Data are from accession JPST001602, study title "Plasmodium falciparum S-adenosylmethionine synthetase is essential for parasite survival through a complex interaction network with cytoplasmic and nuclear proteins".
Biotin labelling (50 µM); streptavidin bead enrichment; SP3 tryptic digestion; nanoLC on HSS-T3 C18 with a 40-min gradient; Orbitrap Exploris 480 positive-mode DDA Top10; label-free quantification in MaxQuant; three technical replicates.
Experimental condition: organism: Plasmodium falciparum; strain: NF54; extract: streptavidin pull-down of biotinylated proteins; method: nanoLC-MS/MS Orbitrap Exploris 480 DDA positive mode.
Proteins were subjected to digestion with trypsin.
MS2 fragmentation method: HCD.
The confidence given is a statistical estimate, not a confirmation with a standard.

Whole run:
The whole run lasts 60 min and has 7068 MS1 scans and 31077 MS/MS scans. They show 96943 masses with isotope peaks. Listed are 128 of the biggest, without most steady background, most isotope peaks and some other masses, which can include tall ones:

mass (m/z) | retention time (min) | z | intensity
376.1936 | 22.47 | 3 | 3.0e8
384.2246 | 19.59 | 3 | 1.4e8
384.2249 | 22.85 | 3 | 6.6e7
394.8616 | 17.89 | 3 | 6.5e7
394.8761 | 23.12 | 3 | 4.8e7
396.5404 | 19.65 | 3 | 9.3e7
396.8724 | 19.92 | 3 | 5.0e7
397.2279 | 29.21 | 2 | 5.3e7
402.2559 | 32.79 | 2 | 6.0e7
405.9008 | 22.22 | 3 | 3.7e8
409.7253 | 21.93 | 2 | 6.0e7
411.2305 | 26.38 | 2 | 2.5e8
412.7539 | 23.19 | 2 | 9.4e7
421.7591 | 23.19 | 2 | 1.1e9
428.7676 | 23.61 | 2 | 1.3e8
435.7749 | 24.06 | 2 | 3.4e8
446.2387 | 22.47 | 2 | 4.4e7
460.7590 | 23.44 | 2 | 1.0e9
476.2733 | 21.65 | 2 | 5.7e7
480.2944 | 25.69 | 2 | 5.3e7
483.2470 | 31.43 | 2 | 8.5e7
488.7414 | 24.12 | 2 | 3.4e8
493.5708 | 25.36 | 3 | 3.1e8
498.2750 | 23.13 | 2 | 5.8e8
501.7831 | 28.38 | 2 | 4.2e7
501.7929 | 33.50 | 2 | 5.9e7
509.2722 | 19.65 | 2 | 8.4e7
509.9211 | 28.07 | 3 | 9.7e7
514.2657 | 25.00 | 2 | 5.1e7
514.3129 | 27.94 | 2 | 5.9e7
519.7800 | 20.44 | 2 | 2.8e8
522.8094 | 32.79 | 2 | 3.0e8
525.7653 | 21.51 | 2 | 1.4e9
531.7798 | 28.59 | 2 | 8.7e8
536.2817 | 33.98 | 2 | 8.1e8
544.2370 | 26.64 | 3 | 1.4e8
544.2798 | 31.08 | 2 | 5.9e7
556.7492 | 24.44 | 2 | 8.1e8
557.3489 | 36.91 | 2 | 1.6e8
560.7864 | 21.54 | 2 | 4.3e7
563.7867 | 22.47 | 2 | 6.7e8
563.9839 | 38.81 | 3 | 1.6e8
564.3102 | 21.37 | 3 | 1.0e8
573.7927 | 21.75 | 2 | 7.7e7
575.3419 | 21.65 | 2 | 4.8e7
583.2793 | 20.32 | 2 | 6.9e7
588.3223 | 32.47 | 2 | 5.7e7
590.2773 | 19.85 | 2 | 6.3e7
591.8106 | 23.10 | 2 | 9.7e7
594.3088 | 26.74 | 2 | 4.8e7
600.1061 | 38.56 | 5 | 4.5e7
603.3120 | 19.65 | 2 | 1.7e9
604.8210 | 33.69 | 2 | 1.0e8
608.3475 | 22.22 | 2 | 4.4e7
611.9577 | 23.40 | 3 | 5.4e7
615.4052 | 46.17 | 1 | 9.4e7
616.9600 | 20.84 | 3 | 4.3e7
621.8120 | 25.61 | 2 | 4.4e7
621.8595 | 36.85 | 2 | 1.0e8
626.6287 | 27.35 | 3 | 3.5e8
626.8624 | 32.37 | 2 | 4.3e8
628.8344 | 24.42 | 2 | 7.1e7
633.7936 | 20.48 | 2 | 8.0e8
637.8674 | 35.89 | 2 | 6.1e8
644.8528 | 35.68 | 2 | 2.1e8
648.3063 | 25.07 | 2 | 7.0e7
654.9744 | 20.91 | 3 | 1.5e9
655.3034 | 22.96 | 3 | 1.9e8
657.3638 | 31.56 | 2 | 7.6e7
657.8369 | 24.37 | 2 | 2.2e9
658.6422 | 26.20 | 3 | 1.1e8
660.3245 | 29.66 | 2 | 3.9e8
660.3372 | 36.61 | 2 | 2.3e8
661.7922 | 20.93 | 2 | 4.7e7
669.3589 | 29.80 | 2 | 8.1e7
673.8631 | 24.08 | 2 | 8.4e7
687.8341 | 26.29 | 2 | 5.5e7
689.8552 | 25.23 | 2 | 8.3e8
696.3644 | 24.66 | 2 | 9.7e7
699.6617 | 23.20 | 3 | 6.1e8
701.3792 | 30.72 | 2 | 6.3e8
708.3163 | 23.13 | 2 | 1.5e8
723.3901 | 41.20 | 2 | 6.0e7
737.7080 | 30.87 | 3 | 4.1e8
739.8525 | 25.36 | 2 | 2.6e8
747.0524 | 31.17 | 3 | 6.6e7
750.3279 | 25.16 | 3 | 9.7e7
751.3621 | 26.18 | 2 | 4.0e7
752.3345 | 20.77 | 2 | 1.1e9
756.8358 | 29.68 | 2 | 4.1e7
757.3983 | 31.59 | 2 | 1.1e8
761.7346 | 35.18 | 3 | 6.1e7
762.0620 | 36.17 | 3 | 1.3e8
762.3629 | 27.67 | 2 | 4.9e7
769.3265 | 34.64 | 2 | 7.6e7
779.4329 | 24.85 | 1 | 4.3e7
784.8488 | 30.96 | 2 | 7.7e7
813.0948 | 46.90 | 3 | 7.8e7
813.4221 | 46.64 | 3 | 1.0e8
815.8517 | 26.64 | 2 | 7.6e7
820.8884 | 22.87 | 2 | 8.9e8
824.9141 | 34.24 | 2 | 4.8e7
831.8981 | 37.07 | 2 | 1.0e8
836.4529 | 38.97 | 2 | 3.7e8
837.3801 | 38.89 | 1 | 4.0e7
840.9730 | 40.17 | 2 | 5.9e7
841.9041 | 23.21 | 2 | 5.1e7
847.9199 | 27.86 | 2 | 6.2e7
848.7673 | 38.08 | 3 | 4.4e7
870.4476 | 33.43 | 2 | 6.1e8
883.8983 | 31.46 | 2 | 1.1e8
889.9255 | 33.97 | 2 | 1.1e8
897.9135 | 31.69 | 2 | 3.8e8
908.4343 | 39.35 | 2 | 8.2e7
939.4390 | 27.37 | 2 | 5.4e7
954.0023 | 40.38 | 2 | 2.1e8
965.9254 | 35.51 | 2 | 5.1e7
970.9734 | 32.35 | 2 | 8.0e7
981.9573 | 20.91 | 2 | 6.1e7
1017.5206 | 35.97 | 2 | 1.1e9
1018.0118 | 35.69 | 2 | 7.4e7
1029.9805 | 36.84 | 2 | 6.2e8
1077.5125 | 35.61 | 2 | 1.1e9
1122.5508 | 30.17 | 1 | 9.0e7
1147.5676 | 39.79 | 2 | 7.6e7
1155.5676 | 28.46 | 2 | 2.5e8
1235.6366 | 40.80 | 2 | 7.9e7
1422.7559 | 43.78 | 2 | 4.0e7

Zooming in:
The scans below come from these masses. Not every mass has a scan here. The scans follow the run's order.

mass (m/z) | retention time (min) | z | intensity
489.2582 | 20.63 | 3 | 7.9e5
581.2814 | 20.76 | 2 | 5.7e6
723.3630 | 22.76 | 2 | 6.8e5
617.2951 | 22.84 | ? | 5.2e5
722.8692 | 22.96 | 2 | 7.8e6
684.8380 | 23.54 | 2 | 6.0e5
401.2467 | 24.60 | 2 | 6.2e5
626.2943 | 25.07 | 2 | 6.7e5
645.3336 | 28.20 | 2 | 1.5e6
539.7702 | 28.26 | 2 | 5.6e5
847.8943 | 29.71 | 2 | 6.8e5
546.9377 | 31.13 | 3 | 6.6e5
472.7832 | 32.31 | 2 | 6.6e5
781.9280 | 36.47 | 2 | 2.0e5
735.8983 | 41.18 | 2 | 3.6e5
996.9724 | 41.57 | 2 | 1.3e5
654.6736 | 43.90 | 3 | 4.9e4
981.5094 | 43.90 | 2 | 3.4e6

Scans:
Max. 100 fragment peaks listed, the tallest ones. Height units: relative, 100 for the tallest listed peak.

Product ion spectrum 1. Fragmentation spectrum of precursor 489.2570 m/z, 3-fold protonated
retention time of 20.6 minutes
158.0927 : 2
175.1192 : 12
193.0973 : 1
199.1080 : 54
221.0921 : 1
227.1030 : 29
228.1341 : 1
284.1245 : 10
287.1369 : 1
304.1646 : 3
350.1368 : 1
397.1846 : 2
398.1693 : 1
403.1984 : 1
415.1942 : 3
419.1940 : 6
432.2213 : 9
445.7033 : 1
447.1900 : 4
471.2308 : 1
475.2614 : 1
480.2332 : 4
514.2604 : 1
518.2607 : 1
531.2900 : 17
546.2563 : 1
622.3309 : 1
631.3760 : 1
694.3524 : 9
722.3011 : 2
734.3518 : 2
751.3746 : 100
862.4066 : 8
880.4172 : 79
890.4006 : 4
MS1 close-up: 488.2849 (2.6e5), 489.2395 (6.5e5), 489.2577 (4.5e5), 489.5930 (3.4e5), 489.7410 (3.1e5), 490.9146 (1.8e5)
Candidate sequences:
* N(+0.98)GYKEEIENLKK, 50%
* KIDDYLWVEQR as its M+1 isotope, 15%
Another sequence also explains some of the peaks.
Peak identities under the best match: b4-NH3 at 447.19 | y5 at 631.38 | b6 at 722.30

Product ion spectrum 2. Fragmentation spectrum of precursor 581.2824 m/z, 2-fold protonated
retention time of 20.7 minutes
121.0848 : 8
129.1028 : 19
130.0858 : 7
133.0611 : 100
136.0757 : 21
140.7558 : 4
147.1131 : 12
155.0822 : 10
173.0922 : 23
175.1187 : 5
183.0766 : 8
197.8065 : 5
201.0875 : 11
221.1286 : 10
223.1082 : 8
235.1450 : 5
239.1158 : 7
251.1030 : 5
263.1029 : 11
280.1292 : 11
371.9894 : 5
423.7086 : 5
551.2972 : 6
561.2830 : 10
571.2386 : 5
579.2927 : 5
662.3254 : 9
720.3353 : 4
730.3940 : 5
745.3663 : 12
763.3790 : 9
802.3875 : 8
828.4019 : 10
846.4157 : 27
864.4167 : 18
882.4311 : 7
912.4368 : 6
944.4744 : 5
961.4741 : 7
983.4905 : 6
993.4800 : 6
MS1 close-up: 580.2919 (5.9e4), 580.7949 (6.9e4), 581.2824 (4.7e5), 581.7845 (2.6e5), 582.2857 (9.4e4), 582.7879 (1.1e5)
Candidate sequences:
* EAAGIHTTTFN, 99%
Peak identities: y1 at 133.06 | a2 at 173.09 | b2-H2O at 183.08 | b2 at 201.09 | int HT at 239.12 | y2-NH3 at 263.10 | y2 at 280.13 | a6 at 551.30 | b6-H2O at 561.28 | b6 at 579.29 | b7-H2O at 662.33 | y6 at 720.34 | b8-H2O at 763.38 | b9-H2O at 864.42 | b9 at 882.43 | y9 at 961.47

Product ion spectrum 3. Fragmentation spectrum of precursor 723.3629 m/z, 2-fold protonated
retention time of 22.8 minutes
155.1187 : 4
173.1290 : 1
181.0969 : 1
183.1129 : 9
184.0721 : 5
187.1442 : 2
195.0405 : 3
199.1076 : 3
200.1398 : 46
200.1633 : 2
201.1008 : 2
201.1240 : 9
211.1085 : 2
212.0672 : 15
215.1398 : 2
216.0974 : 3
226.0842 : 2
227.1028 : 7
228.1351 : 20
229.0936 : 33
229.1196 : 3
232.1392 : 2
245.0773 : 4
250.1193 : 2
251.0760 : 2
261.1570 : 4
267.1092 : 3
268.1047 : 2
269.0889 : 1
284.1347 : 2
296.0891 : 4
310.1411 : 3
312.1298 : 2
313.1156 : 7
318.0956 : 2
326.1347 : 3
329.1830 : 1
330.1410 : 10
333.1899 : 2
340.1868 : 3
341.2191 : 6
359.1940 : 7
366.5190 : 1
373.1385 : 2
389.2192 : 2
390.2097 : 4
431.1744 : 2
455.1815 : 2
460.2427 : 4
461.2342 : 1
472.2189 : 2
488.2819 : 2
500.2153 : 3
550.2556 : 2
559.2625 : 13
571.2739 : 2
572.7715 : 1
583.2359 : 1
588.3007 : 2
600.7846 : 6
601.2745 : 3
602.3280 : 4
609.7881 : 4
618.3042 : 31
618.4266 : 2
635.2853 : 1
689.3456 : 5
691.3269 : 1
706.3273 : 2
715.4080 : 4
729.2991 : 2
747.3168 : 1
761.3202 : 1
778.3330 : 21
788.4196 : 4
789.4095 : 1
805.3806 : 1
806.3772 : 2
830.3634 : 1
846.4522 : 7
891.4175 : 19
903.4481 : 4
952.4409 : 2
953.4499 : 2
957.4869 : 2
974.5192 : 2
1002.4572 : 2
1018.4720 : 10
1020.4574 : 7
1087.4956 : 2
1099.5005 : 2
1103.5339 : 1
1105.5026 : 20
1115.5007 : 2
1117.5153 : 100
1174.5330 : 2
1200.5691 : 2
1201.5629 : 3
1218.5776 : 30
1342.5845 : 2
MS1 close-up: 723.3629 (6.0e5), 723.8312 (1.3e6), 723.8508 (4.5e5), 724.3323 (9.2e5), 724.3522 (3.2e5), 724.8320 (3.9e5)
Candidate sequences:
* NILSN(+0.98)DVTQTPDK, 99%
Peak identities: a2 at 200.14 | b2-NH3 at 211.11 | b2 at 228.14 | int SN(+0.98)D at 318.10 | int VTQ at 329.18 | b3 at 341.22 | y3 at 359.19 | y4 at 460.24 | y5-NH3 at 571.27 | y5 at 588.30 | y11-H2O 2+ at 600.78 | y6 at 689.35 | y7 at 788.42 | y8 at 903.45 | y9 at 1018.47 | y10-H2O at 1087.50 | y10 at 1105.50 | y11-H2O at 1200.57 | y11-NH3 at 1201.56 | y11 at 1218.58

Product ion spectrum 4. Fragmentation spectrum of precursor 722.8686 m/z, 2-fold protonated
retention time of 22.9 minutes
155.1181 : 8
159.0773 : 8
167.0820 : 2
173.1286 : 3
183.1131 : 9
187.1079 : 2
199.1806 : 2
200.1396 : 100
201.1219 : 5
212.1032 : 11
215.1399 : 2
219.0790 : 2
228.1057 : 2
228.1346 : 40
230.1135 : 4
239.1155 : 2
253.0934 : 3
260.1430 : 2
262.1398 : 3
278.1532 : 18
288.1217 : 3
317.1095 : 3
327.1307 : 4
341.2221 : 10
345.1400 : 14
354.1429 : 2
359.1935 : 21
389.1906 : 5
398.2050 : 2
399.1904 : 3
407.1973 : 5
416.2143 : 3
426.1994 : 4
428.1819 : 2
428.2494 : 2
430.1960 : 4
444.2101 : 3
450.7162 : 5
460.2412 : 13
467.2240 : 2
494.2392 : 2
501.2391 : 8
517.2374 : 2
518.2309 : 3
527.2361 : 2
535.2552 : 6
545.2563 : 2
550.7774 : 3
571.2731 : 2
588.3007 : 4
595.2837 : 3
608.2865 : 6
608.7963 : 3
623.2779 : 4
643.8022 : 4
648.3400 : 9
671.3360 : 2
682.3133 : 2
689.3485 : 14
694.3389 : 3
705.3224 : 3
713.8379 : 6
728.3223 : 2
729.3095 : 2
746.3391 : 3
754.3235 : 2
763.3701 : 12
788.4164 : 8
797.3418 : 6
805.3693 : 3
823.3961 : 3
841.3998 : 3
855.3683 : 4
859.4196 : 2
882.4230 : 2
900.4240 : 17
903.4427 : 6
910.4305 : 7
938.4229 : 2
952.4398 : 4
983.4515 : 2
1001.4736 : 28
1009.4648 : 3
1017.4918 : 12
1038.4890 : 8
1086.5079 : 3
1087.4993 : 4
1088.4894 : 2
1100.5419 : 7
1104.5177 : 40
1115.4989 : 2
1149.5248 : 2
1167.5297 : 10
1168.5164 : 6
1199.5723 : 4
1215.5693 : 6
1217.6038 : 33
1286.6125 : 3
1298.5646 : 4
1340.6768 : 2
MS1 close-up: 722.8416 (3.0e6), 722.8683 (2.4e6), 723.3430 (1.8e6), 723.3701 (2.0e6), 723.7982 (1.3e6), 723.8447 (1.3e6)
Compared with scan 3, this peptide measures about 0.99 Da lighter. The peaks in common include scan 3's b2, b3, y3, y4, y5, y6, y7 and y8. Shifted by that mass: that scan's y9 to 1017.49, y10 to 1104.52, y11 to 1217.60.
Candidate sequences:
* NILSNDVTQTPDK, 99%
Peak identities: int LS-CO at 173.13 | int LS-H2O at 183.11 | a2 at 200.14 | int LS at 201.12 | b2 at 228.13 | y2 at 262.14 | int SND at 317.11 | b3 at 341.22 | y3 at 359.19 | b4 at 428.25 | int LSND at 430.20 | y4 at 460.24 | y5-NH3 at 571.27 | y5 at 588.30 | y6-H2O at 671.34 | y6 at 689.35 | y7 at 788.42 | y8 at 903.44 | y9 at 1017.49 | y10-H2O at 1086.51 | y10-NH3 at 1087.50 | y10 at 1104.52 | y11 at 1217.60
Likely also present: GTADVTHDLQEMK (2+), giving b2 at 159.08 | b3 at 230.11 | y2 at 278.15 | b4 at 345.14 | y3 at 407.20 | b5 at 444.21 | y4 at 535.26 | b6 at 545.26 | y5 at 648.34 | b7 at 682.31 | y6 at 763.37 | b8 at 797.34 | y7 at 900.42 | b9 at 910.43 | y8 at 1001.47 | b10 at 1038.49 | y9 at 1100.54 | b11 at 1167.53 | y10 at 1215.57 | y11 at 1286.61 | b12 at 1298.56

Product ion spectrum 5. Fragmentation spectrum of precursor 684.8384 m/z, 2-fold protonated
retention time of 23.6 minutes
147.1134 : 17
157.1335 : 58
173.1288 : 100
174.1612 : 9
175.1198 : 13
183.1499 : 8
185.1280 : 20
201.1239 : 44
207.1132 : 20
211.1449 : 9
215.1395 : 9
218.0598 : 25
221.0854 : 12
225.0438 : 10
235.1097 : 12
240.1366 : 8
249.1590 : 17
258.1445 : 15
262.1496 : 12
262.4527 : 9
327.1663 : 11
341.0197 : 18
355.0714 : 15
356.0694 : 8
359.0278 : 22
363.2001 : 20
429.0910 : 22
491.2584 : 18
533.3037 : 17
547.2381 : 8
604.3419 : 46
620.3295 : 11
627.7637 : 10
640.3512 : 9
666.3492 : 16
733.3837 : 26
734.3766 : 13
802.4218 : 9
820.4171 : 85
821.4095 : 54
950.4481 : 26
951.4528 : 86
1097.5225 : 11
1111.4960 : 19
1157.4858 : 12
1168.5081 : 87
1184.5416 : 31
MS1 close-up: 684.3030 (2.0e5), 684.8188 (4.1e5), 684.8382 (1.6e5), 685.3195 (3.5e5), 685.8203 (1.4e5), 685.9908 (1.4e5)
Candidate sequences:
* AISFESNSGSLEK, 99%
Peak identities: y1 at 147.11 | a2 at 157.13 | b2 at 185.13 | y2-H2O at 258.14 | y5 at 533.30 | y6 at 620.33 | y7 at 734.38 | y8 at 821.41 | y9 at 950.45 | y10 at 1097.52 | y11 at 1184.54

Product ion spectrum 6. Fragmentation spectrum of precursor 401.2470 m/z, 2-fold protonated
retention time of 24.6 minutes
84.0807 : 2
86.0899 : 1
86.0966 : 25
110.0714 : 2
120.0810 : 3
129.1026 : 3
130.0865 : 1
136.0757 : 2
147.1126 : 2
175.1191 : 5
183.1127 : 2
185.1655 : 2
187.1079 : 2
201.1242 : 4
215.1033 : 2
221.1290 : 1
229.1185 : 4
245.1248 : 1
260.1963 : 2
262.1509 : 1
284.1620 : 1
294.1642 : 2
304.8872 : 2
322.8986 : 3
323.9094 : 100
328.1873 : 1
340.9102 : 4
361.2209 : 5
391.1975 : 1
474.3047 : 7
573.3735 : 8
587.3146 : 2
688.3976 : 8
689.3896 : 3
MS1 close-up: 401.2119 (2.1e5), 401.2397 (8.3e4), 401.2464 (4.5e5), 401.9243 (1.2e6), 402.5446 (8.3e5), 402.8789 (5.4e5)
Candidate sequences:
* LDVLVSR, 99%
Peak identities: immonium L/I at 86.10 | y1 at 175.12 | a2 at 201.12 | b2 at 229.12 | y2-NH3 at 245.12 | y2 at 262.15 | b3 at 328.19 | y3 at 361.22 | y4 at 474.30 | y5 at 573.37 | y6 at 688.40

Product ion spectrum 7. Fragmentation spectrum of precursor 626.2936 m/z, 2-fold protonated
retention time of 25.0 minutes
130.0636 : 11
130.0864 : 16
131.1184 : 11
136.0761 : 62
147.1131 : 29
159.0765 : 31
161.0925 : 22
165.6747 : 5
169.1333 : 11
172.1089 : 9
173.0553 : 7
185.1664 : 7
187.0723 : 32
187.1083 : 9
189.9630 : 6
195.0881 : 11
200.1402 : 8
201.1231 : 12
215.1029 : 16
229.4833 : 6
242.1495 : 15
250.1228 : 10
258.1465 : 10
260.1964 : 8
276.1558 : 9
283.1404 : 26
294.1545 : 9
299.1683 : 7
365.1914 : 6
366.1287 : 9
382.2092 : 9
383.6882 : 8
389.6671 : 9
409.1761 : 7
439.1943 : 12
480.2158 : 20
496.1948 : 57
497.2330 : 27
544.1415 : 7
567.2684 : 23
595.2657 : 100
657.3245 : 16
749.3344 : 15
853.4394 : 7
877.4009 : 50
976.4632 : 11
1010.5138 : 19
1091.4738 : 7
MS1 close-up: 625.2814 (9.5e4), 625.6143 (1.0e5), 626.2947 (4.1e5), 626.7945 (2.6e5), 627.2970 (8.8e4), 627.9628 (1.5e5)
Candidate sequences:
* DWHGVPGQVDAA, 99%
Peak identities: y2 at 161.09 | int PGQ at 283.14 | int HGV at 294.15 | int VPGQ at 382.21 | b8 2+ at 439.19 | b9-NH3 2+ at 480.22 | b4 at 496.19 | int PGQVD at 497.23 | a5 at 567.27 | b5 at 595.27 | y7 at 657.32 | b7 at 749.33 | b8 at 877.40 | b9 at 976.46 | b10 at 1091.47

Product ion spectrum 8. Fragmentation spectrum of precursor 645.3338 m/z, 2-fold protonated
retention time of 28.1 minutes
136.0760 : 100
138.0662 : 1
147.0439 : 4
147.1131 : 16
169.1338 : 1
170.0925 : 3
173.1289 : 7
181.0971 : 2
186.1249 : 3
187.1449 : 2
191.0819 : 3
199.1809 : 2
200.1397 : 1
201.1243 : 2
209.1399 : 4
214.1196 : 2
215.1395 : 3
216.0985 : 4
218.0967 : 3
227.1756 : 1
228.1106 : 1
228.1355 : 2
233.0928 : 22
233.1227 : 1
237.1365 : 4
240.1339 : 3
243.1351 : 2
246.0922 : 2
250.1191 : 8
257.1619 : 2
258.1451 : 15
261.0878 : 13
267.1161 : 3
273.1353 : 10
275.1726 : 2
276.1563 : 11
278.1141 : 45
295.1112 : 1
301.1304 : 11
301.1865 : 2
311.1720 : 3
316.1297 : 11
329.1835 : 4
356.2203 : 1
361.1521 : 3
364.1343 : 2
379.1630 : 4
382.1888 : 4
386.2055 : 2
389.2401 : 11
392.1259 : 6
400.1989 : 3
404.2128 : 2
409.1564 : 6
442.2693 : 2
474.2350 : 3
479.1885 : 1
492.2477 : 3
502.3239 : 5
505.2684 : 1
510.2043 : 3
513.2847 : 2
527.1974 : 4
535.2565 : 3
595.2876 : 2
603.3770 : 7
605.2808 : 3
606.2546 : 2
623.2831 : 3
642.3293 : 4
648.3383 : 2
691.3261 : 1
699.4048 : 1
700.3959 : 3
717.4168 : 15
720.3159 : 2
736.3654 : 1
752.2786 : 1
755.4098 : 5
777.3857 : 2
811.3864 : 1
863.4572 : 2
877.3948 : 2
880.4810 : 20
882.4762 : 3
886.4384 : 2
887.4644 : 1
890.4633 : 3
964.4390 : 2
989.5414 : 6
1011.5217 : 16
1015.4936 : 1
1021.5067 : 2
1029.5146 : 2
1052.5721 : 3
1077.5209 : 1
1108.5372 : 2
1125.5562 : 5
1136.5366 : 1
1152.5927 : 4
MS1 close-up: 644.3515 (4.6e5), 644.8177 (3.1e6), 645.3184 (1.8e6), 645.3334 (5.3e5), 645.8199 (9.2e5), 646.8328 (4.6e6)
Candidate sequences:
* HYVLEIMEQK, 99%
Peak identities: immonium Y at 136.08 | y1 at 147.11 | y2-H2O at 257.16 | y2-NH3 at 258.15 | a2 at 273.14 | y2 at 275.17 | b2 at 301.13 | int LEI at 356.22 | b3-H2O at 382.19 | y3-H2O at 386.21 | b3 at 400.20 | y3 at 404.21 | int YVLE at 505.27 | b4 at 513.28 | y4 at 535.26 | b5 at 642.33 | y5 at 648.34 | b6 at 755.41 | y6 at 777.39 | b7 at 886.44 | y7 at 890.46 | y8 at 989.54 | b8 at 1015.49 | b9-H2O at 1125.56 | y9 at 1152.59

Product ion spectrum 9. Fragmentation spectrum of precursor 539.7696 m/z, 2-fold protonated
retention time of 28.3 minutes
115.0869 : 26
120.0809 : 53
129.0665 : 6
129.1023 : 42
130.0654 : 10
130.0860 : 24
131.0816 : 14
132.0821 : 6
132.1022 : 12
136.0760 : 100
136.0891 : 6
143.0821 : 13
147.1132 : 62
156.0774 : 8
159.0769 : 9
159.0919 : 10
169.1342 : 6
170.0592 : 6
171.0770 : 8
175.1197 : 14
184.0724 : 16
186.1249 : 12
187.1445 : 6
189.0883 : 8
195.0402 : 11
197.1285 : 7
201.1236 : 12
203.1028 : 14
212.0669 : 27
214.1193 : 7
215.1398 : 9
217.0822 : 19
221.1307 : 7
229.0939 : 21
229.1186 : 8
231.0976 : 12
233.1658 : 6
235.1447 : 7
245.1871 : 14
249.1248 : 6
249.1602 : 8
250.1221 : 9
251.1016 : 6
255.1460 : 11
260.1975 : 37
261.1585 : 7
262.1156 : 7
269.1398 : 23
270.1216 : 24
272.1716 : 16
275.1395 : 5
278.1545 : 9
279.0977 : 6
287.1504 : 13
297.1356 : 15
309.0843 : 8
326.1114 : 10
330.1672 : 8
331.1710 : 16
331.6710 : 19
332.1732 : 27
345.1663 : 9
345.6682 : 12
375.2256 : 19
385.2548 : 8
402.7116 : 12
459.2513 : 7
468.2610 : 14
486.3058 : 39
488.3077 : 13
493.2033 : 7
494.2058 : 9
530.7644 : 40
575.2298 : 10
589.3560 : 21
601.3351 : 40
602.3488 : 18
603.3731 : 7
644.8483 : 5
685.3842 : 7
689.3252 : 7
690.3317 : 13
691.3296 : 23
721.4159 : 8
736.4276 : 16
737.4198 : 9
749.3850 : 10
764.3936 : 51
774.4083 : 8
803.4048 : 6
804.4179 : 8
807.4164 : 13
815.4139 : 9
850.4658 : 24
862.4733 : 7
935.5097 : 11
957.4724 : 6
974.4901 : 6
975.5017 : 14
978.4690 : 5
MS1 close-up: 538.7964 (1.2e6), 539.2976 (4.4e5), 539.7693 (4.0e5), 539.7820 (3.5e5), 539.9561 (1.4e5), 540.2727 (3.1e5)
Candidate sequences:
* QWYDTLPR, 99%
Peak identities: immonium Y at 136.08 | immonium W at 159.09 | y1 at 175.12 | y4-NH3 2+ at 235.14 | y2-NH3 at 255.15 | y2 at 272.17 | a2 at 287.15 | b2-H2O at 297.14 | int DTL at 330.17 | y3 at 385.25 | y4 at 486.31 | precursor-H2O 2+ at 530.76 | b4-H2O at 575.23 | y5 at 601.34 | y6 at 764.39
Likely also present: NNNFTLDLK (2+), giving y1 at 147.11 | b2 at 229.09 | y2 at 260.20 | y3 at 375.23 | y4 at 488.31 | y5 at 589.36 | y6 at 736.43 | y7 at 850.47

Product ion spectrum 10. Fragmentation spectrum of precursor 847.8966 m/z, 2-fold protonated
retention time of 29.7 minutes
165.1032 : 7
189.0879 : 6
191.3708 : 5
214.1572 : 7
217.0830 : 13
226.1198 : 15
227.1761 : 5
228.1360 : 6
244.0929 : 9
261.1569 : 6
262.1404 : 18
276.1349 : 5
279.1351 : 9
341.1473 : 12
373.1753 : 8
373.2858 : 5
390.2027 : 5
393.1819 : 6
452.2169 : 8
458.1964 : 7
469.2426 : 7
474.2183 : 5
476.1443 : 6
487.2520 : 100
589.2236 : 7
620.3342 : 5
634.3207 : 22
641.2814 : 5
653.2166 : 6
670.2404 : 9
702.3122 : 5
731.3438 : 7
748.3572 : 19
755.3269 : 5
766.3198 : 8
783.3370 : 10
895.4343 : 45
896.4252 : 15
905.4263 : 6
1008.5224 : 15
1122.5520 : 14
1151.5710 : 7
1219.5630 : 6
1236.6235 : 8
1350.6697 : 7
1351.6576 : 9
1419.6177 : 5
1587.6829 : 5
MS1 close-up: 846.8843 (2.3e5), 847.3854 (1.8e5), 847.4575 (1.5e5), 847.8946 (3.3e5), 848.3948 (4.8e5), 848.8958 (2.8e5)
Candidate sequences:
* TDQNNNIFNFPQDK, 99%
Peak identities: a2 at 189.09 | b2 at 217.08 | int PQ at 226.12 | int NI at 228.14 | int DQ at 244.09 | y2 at 262.14 | int PQD at 341.15 | y3-NH3 at 373.18 | y3 at 390.20 | y4-H2O at 469.24 | y4 at 487.25 | y5 at 634.32 | b6-NH3 at 670.24 | y6-NH3 at 731.34 | y6 at 748.36 | b7-NH3 at 783.34 | y7 at 895.43 | y8 at 1008.52 | y9 at 1122.55 | y10-NH3 at 1219.56 | y10 at 1236.62 | y11 at 1350.67

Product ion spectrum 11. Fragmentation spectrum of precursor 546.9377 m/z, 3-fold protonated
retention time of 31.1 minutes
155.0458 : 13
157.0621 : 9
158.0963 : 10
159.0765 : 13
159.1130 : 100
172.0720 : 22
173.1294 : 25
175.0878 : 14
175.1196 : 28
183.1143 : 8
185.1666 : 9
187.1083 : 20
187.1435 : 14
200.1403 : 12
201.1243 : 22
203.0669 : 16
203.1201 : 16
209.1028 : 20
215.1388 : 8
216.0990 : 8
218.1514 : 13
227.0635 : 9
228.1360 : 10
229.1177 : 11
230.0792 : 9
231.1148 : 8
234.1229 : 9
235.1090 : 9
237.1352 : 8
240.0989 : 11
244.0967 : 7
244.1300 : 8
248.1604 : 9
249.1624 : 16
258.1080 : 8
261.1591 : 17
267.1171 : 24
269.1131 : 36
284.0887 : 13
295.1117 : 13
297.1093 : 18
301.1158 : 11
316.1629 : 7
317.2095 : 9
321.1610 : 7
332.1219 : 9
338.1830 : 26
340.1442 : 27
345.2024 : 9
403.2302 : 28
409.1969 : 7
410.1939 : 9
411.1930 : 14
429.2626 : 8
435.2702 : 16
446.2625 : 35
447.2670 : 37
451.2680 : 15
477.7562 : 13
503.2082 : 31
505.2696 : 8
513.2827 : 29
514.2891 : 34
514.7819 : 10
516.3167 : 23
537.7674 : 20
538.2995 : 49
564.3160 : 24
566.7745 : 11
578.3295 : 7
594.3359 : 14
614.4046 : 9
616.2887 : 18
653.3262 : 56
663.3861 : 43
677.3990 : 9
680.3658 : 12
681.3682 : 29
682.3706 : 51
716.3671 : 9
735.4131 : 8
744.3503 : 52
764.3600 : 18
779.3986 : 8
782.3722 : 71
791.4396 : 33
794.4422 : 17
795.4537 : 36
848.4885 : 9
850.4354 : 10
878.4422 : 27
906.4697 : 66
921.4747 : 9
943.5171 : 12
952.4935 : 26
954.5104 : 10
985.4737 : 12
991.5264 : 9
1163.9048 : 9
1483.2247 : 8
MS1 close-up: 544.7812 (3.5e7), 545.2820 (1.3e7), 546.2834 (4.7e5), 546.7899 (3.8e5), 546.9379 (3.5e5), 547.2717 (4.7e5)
Candidate sequences:
* AHMYIAGIEDSLYR, 99%
Peak identities: y1 at 175.12 | b2 at 209.10 | y2 at 338.18 | b3 at 340.14 | y3 at 451.27 | b4 at 503.21 | y4 at 538.30 | b5 at 616.29 | y5 at 653.33 | b7 at 744.35 | y6-H2O at 764.36 | y6 at 782.37

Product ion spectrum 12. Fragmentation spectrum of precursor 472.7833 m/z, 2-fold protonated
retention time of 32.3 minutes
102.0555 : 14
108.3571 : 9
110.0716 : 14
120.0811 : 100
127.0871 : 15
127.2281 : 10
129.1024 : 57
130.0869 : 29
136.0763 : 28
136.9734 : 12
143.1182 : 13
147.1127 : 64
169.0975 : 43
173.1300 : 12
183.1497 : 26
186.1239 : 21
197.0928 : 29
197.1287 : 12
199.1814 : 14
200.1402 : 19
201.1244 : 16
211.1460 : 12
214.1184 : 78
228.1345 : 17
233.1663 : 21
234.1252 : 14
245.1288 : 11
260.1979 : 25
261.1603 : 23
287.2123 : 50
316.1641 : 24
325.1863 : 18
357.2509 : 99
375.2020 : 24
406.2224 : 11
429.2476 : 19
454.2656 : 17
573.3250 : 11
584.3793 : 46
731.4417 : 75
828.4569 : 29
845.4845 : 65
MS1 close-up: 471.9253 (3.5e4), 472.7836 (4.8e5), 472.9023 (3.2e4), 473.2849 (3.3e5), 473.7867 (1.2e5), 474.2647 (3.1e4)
Candidate sequences:
* VNFLNPLK, 99%
Peak identities: immonium F at 120.08 | y1-H2O at 129.10 | y1-NH3 at 130.09 | y1 at 147.11 | int PL-CO at 183.15 | a2 at 186.12 | b2-NH3 at 197.09 | int LN-CO at 200.14 | int PL at 211.15 | b2 at 214.12 | int LN at 228.13 | int FL-CO at 233.17 | y2 at 260.20 | int FL at 261.16 | int LNP at 325.19 | y3 at 357.25 | int NFL at 375.20 | y4-NH3 at 454.27 | y5 at 584.38 | y6 at 731.44 | y7-NH3 at 828.46 | y7 at 845.48

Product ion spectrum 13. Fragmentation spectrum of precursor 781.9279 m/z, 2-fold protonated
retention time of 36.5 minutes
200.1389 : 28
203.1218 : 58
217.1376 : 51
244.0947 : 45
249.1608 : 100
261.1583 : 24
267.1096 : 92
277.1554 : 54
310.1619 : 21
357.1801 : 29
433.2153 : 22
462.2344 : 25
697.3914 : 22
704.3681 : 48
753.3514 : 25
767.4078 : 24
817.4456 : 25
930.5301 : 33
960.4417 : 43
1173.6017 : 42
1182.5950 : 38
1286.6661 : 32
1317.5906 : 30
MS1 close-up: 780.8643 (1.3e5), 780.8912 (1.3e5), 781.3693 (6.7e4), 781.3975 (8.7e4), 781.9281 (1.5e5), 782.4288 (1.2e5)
Candidate sequences:
* IYINELIELSNNK, 99%
Peak identities: a2 at 249.16 | y2 at 261.16 | b2 at 277.16 | int INE at 357.18 | y4 at 462.23 | y6 at 704.37 | y7 at 817.45 | y8 at 930.53 | y10 at 1173.60

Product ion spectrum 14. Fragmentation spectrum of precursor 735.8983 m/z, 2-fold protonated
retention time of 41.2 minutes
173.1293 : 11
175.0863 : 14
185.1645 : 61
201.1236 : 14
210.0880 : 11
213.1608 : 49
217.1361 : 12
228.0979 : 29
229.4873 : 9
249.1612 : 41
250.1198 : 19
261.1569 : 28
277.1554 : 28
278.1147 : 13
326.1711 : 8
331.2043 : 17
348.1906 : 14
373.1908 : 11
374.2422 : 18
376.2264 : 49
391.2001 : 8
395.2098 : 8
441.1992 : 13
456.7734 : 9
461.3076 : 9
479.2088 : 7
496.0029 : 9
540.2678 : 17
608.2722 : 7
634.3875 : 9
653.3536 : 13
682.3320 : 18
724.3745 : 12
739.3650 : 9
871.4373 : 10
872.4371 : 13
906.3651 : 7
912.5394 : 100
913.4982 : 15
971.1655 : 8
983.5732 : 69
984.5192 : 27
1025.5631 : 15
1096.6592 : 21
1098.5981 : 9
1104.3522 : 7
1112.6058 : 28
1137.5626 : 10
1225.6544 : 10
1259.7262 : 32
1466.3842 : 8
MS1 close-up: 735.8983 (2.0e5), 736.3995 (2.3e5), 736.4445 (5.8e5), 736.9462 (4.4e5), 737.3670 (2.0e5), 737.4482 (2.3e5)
Candidate sequences:
* GTSLSLYDFILNK, 90%
Peak identities: b3-H2O at 228.10 | y2 at 261.16 | y3 at 374.24 | y5 at 634.39 | y8 at 1025.56 | y9 at 1112.61

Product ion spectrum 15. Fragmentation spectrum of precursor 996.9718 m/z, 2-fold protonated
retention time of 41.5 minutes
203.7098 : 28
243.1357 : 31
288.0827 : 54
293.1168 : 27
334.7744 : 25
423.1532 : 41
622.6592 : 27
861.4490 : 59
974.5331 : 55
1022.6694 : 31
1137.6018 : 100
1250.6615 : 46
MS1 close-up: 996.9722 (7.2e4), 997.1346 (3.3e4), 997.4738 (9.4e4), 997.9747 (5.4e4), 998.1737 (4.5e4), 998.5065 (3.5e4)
Candidate sequences:
* GDDYYELYIQLNEVMK, 90%
Peak identities: int EL at 243.14 | b3 at 288.08 | y7 at 861.45 | y8 at 974.53 | y9 at 1137.60

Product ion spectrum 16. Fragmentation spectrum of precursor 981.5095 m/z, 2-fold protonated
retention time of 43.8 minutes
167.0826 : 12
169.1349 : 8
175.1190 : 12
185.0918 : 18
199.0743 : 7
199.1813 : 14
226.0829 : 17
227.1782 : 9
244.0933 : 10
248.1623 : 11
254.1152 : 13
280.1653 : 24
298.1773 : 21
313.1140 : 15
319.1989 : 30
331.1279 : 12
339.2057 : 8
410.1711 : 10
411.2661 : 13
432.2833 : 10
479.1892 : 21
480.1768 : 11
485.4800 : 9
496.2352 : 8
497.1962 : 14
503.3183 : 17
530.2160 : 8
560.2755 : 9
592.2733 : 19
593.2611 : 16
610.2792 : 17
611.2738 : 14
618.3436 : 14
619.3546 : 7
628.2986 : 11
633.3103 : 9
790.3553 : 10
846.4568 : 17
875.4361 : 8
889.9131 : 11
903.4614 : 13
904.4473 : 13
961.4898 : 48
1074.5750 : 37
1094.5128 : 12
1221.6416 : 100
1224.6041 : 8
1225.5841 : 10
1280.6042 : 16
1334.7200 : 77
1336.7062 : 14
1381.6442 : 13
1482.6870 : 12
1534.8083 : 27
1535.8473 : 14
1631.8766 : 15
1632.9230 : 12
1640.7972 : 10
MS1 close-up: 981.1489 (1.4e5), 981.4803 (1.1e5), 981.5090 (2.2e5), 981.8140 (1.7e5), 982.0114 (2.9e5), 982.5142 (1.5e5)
Candidate sequences:
* ENSPSIIFIDEVDAIATK, 99%
Peak identities: int SP-H2O at 167.08 | int SP at 185.09 | int II-CO at 199.18 | b2-H2O at 226.08 | int II at 227.18 | b2 at 244.09 | y2 at 248.16 | int PSI-H2O at 280.17 | int PSI at 298.18 | b3-H2O at 313.11 | y3 at 319.20 | b3 at 331.13 | b4-H2O at 410.17 | y4 at 432.28 | b5-H2O at 497.20 | y5 at 503.32 | b6-H2O at 610.28 | b6-NH3 at 611.27 | y6 at 618.34 | b6 at 628.30 | y8 at 846.46 | y9 at 961.49 | y10 at 1074.58 | y11 at 1221.64 | y12 at 1334.72 | y14 at 1534.81 | y15 at 1631.88

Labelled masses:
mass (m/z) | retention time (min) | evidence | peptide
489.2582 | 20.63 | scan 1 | N(+0.98)GYKEEIENLKK (only a guess)
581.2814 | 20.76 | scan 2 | EAAGIHTTTFN
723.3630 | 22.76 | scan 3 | NILSN(+0.98)DVTQTPDK
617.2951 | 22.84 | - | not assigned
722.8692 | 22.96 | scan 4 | NILSNDVTQTPDK
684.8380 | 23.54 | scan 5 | AISFESNSGSLEK
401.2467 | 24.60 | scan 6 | LDVLVSR
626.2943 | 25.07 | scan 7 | DWHGVPGQVDAA
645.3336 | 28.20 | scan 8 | HYVLEIMEQK
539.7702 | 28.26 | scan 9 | QWYDTLPR
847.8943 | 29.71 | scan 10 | TDQNNNIFNFPQDK
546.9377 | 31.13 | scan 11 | AHMYIAGIEDSLYR
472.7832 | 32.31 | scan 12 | VNFLNPLK
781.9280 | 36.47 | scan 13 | IYINELIELSNNK
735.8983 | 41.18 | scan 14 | GTSLSLYDFILNK
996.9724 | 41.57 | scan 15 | GDDYYELYIQLNEVMK
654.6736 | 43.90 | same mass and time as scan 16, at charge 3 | ENSPSIIFIDEVDAIATK
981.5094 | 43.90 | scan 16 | ENSPSIIFIDEVDAIATK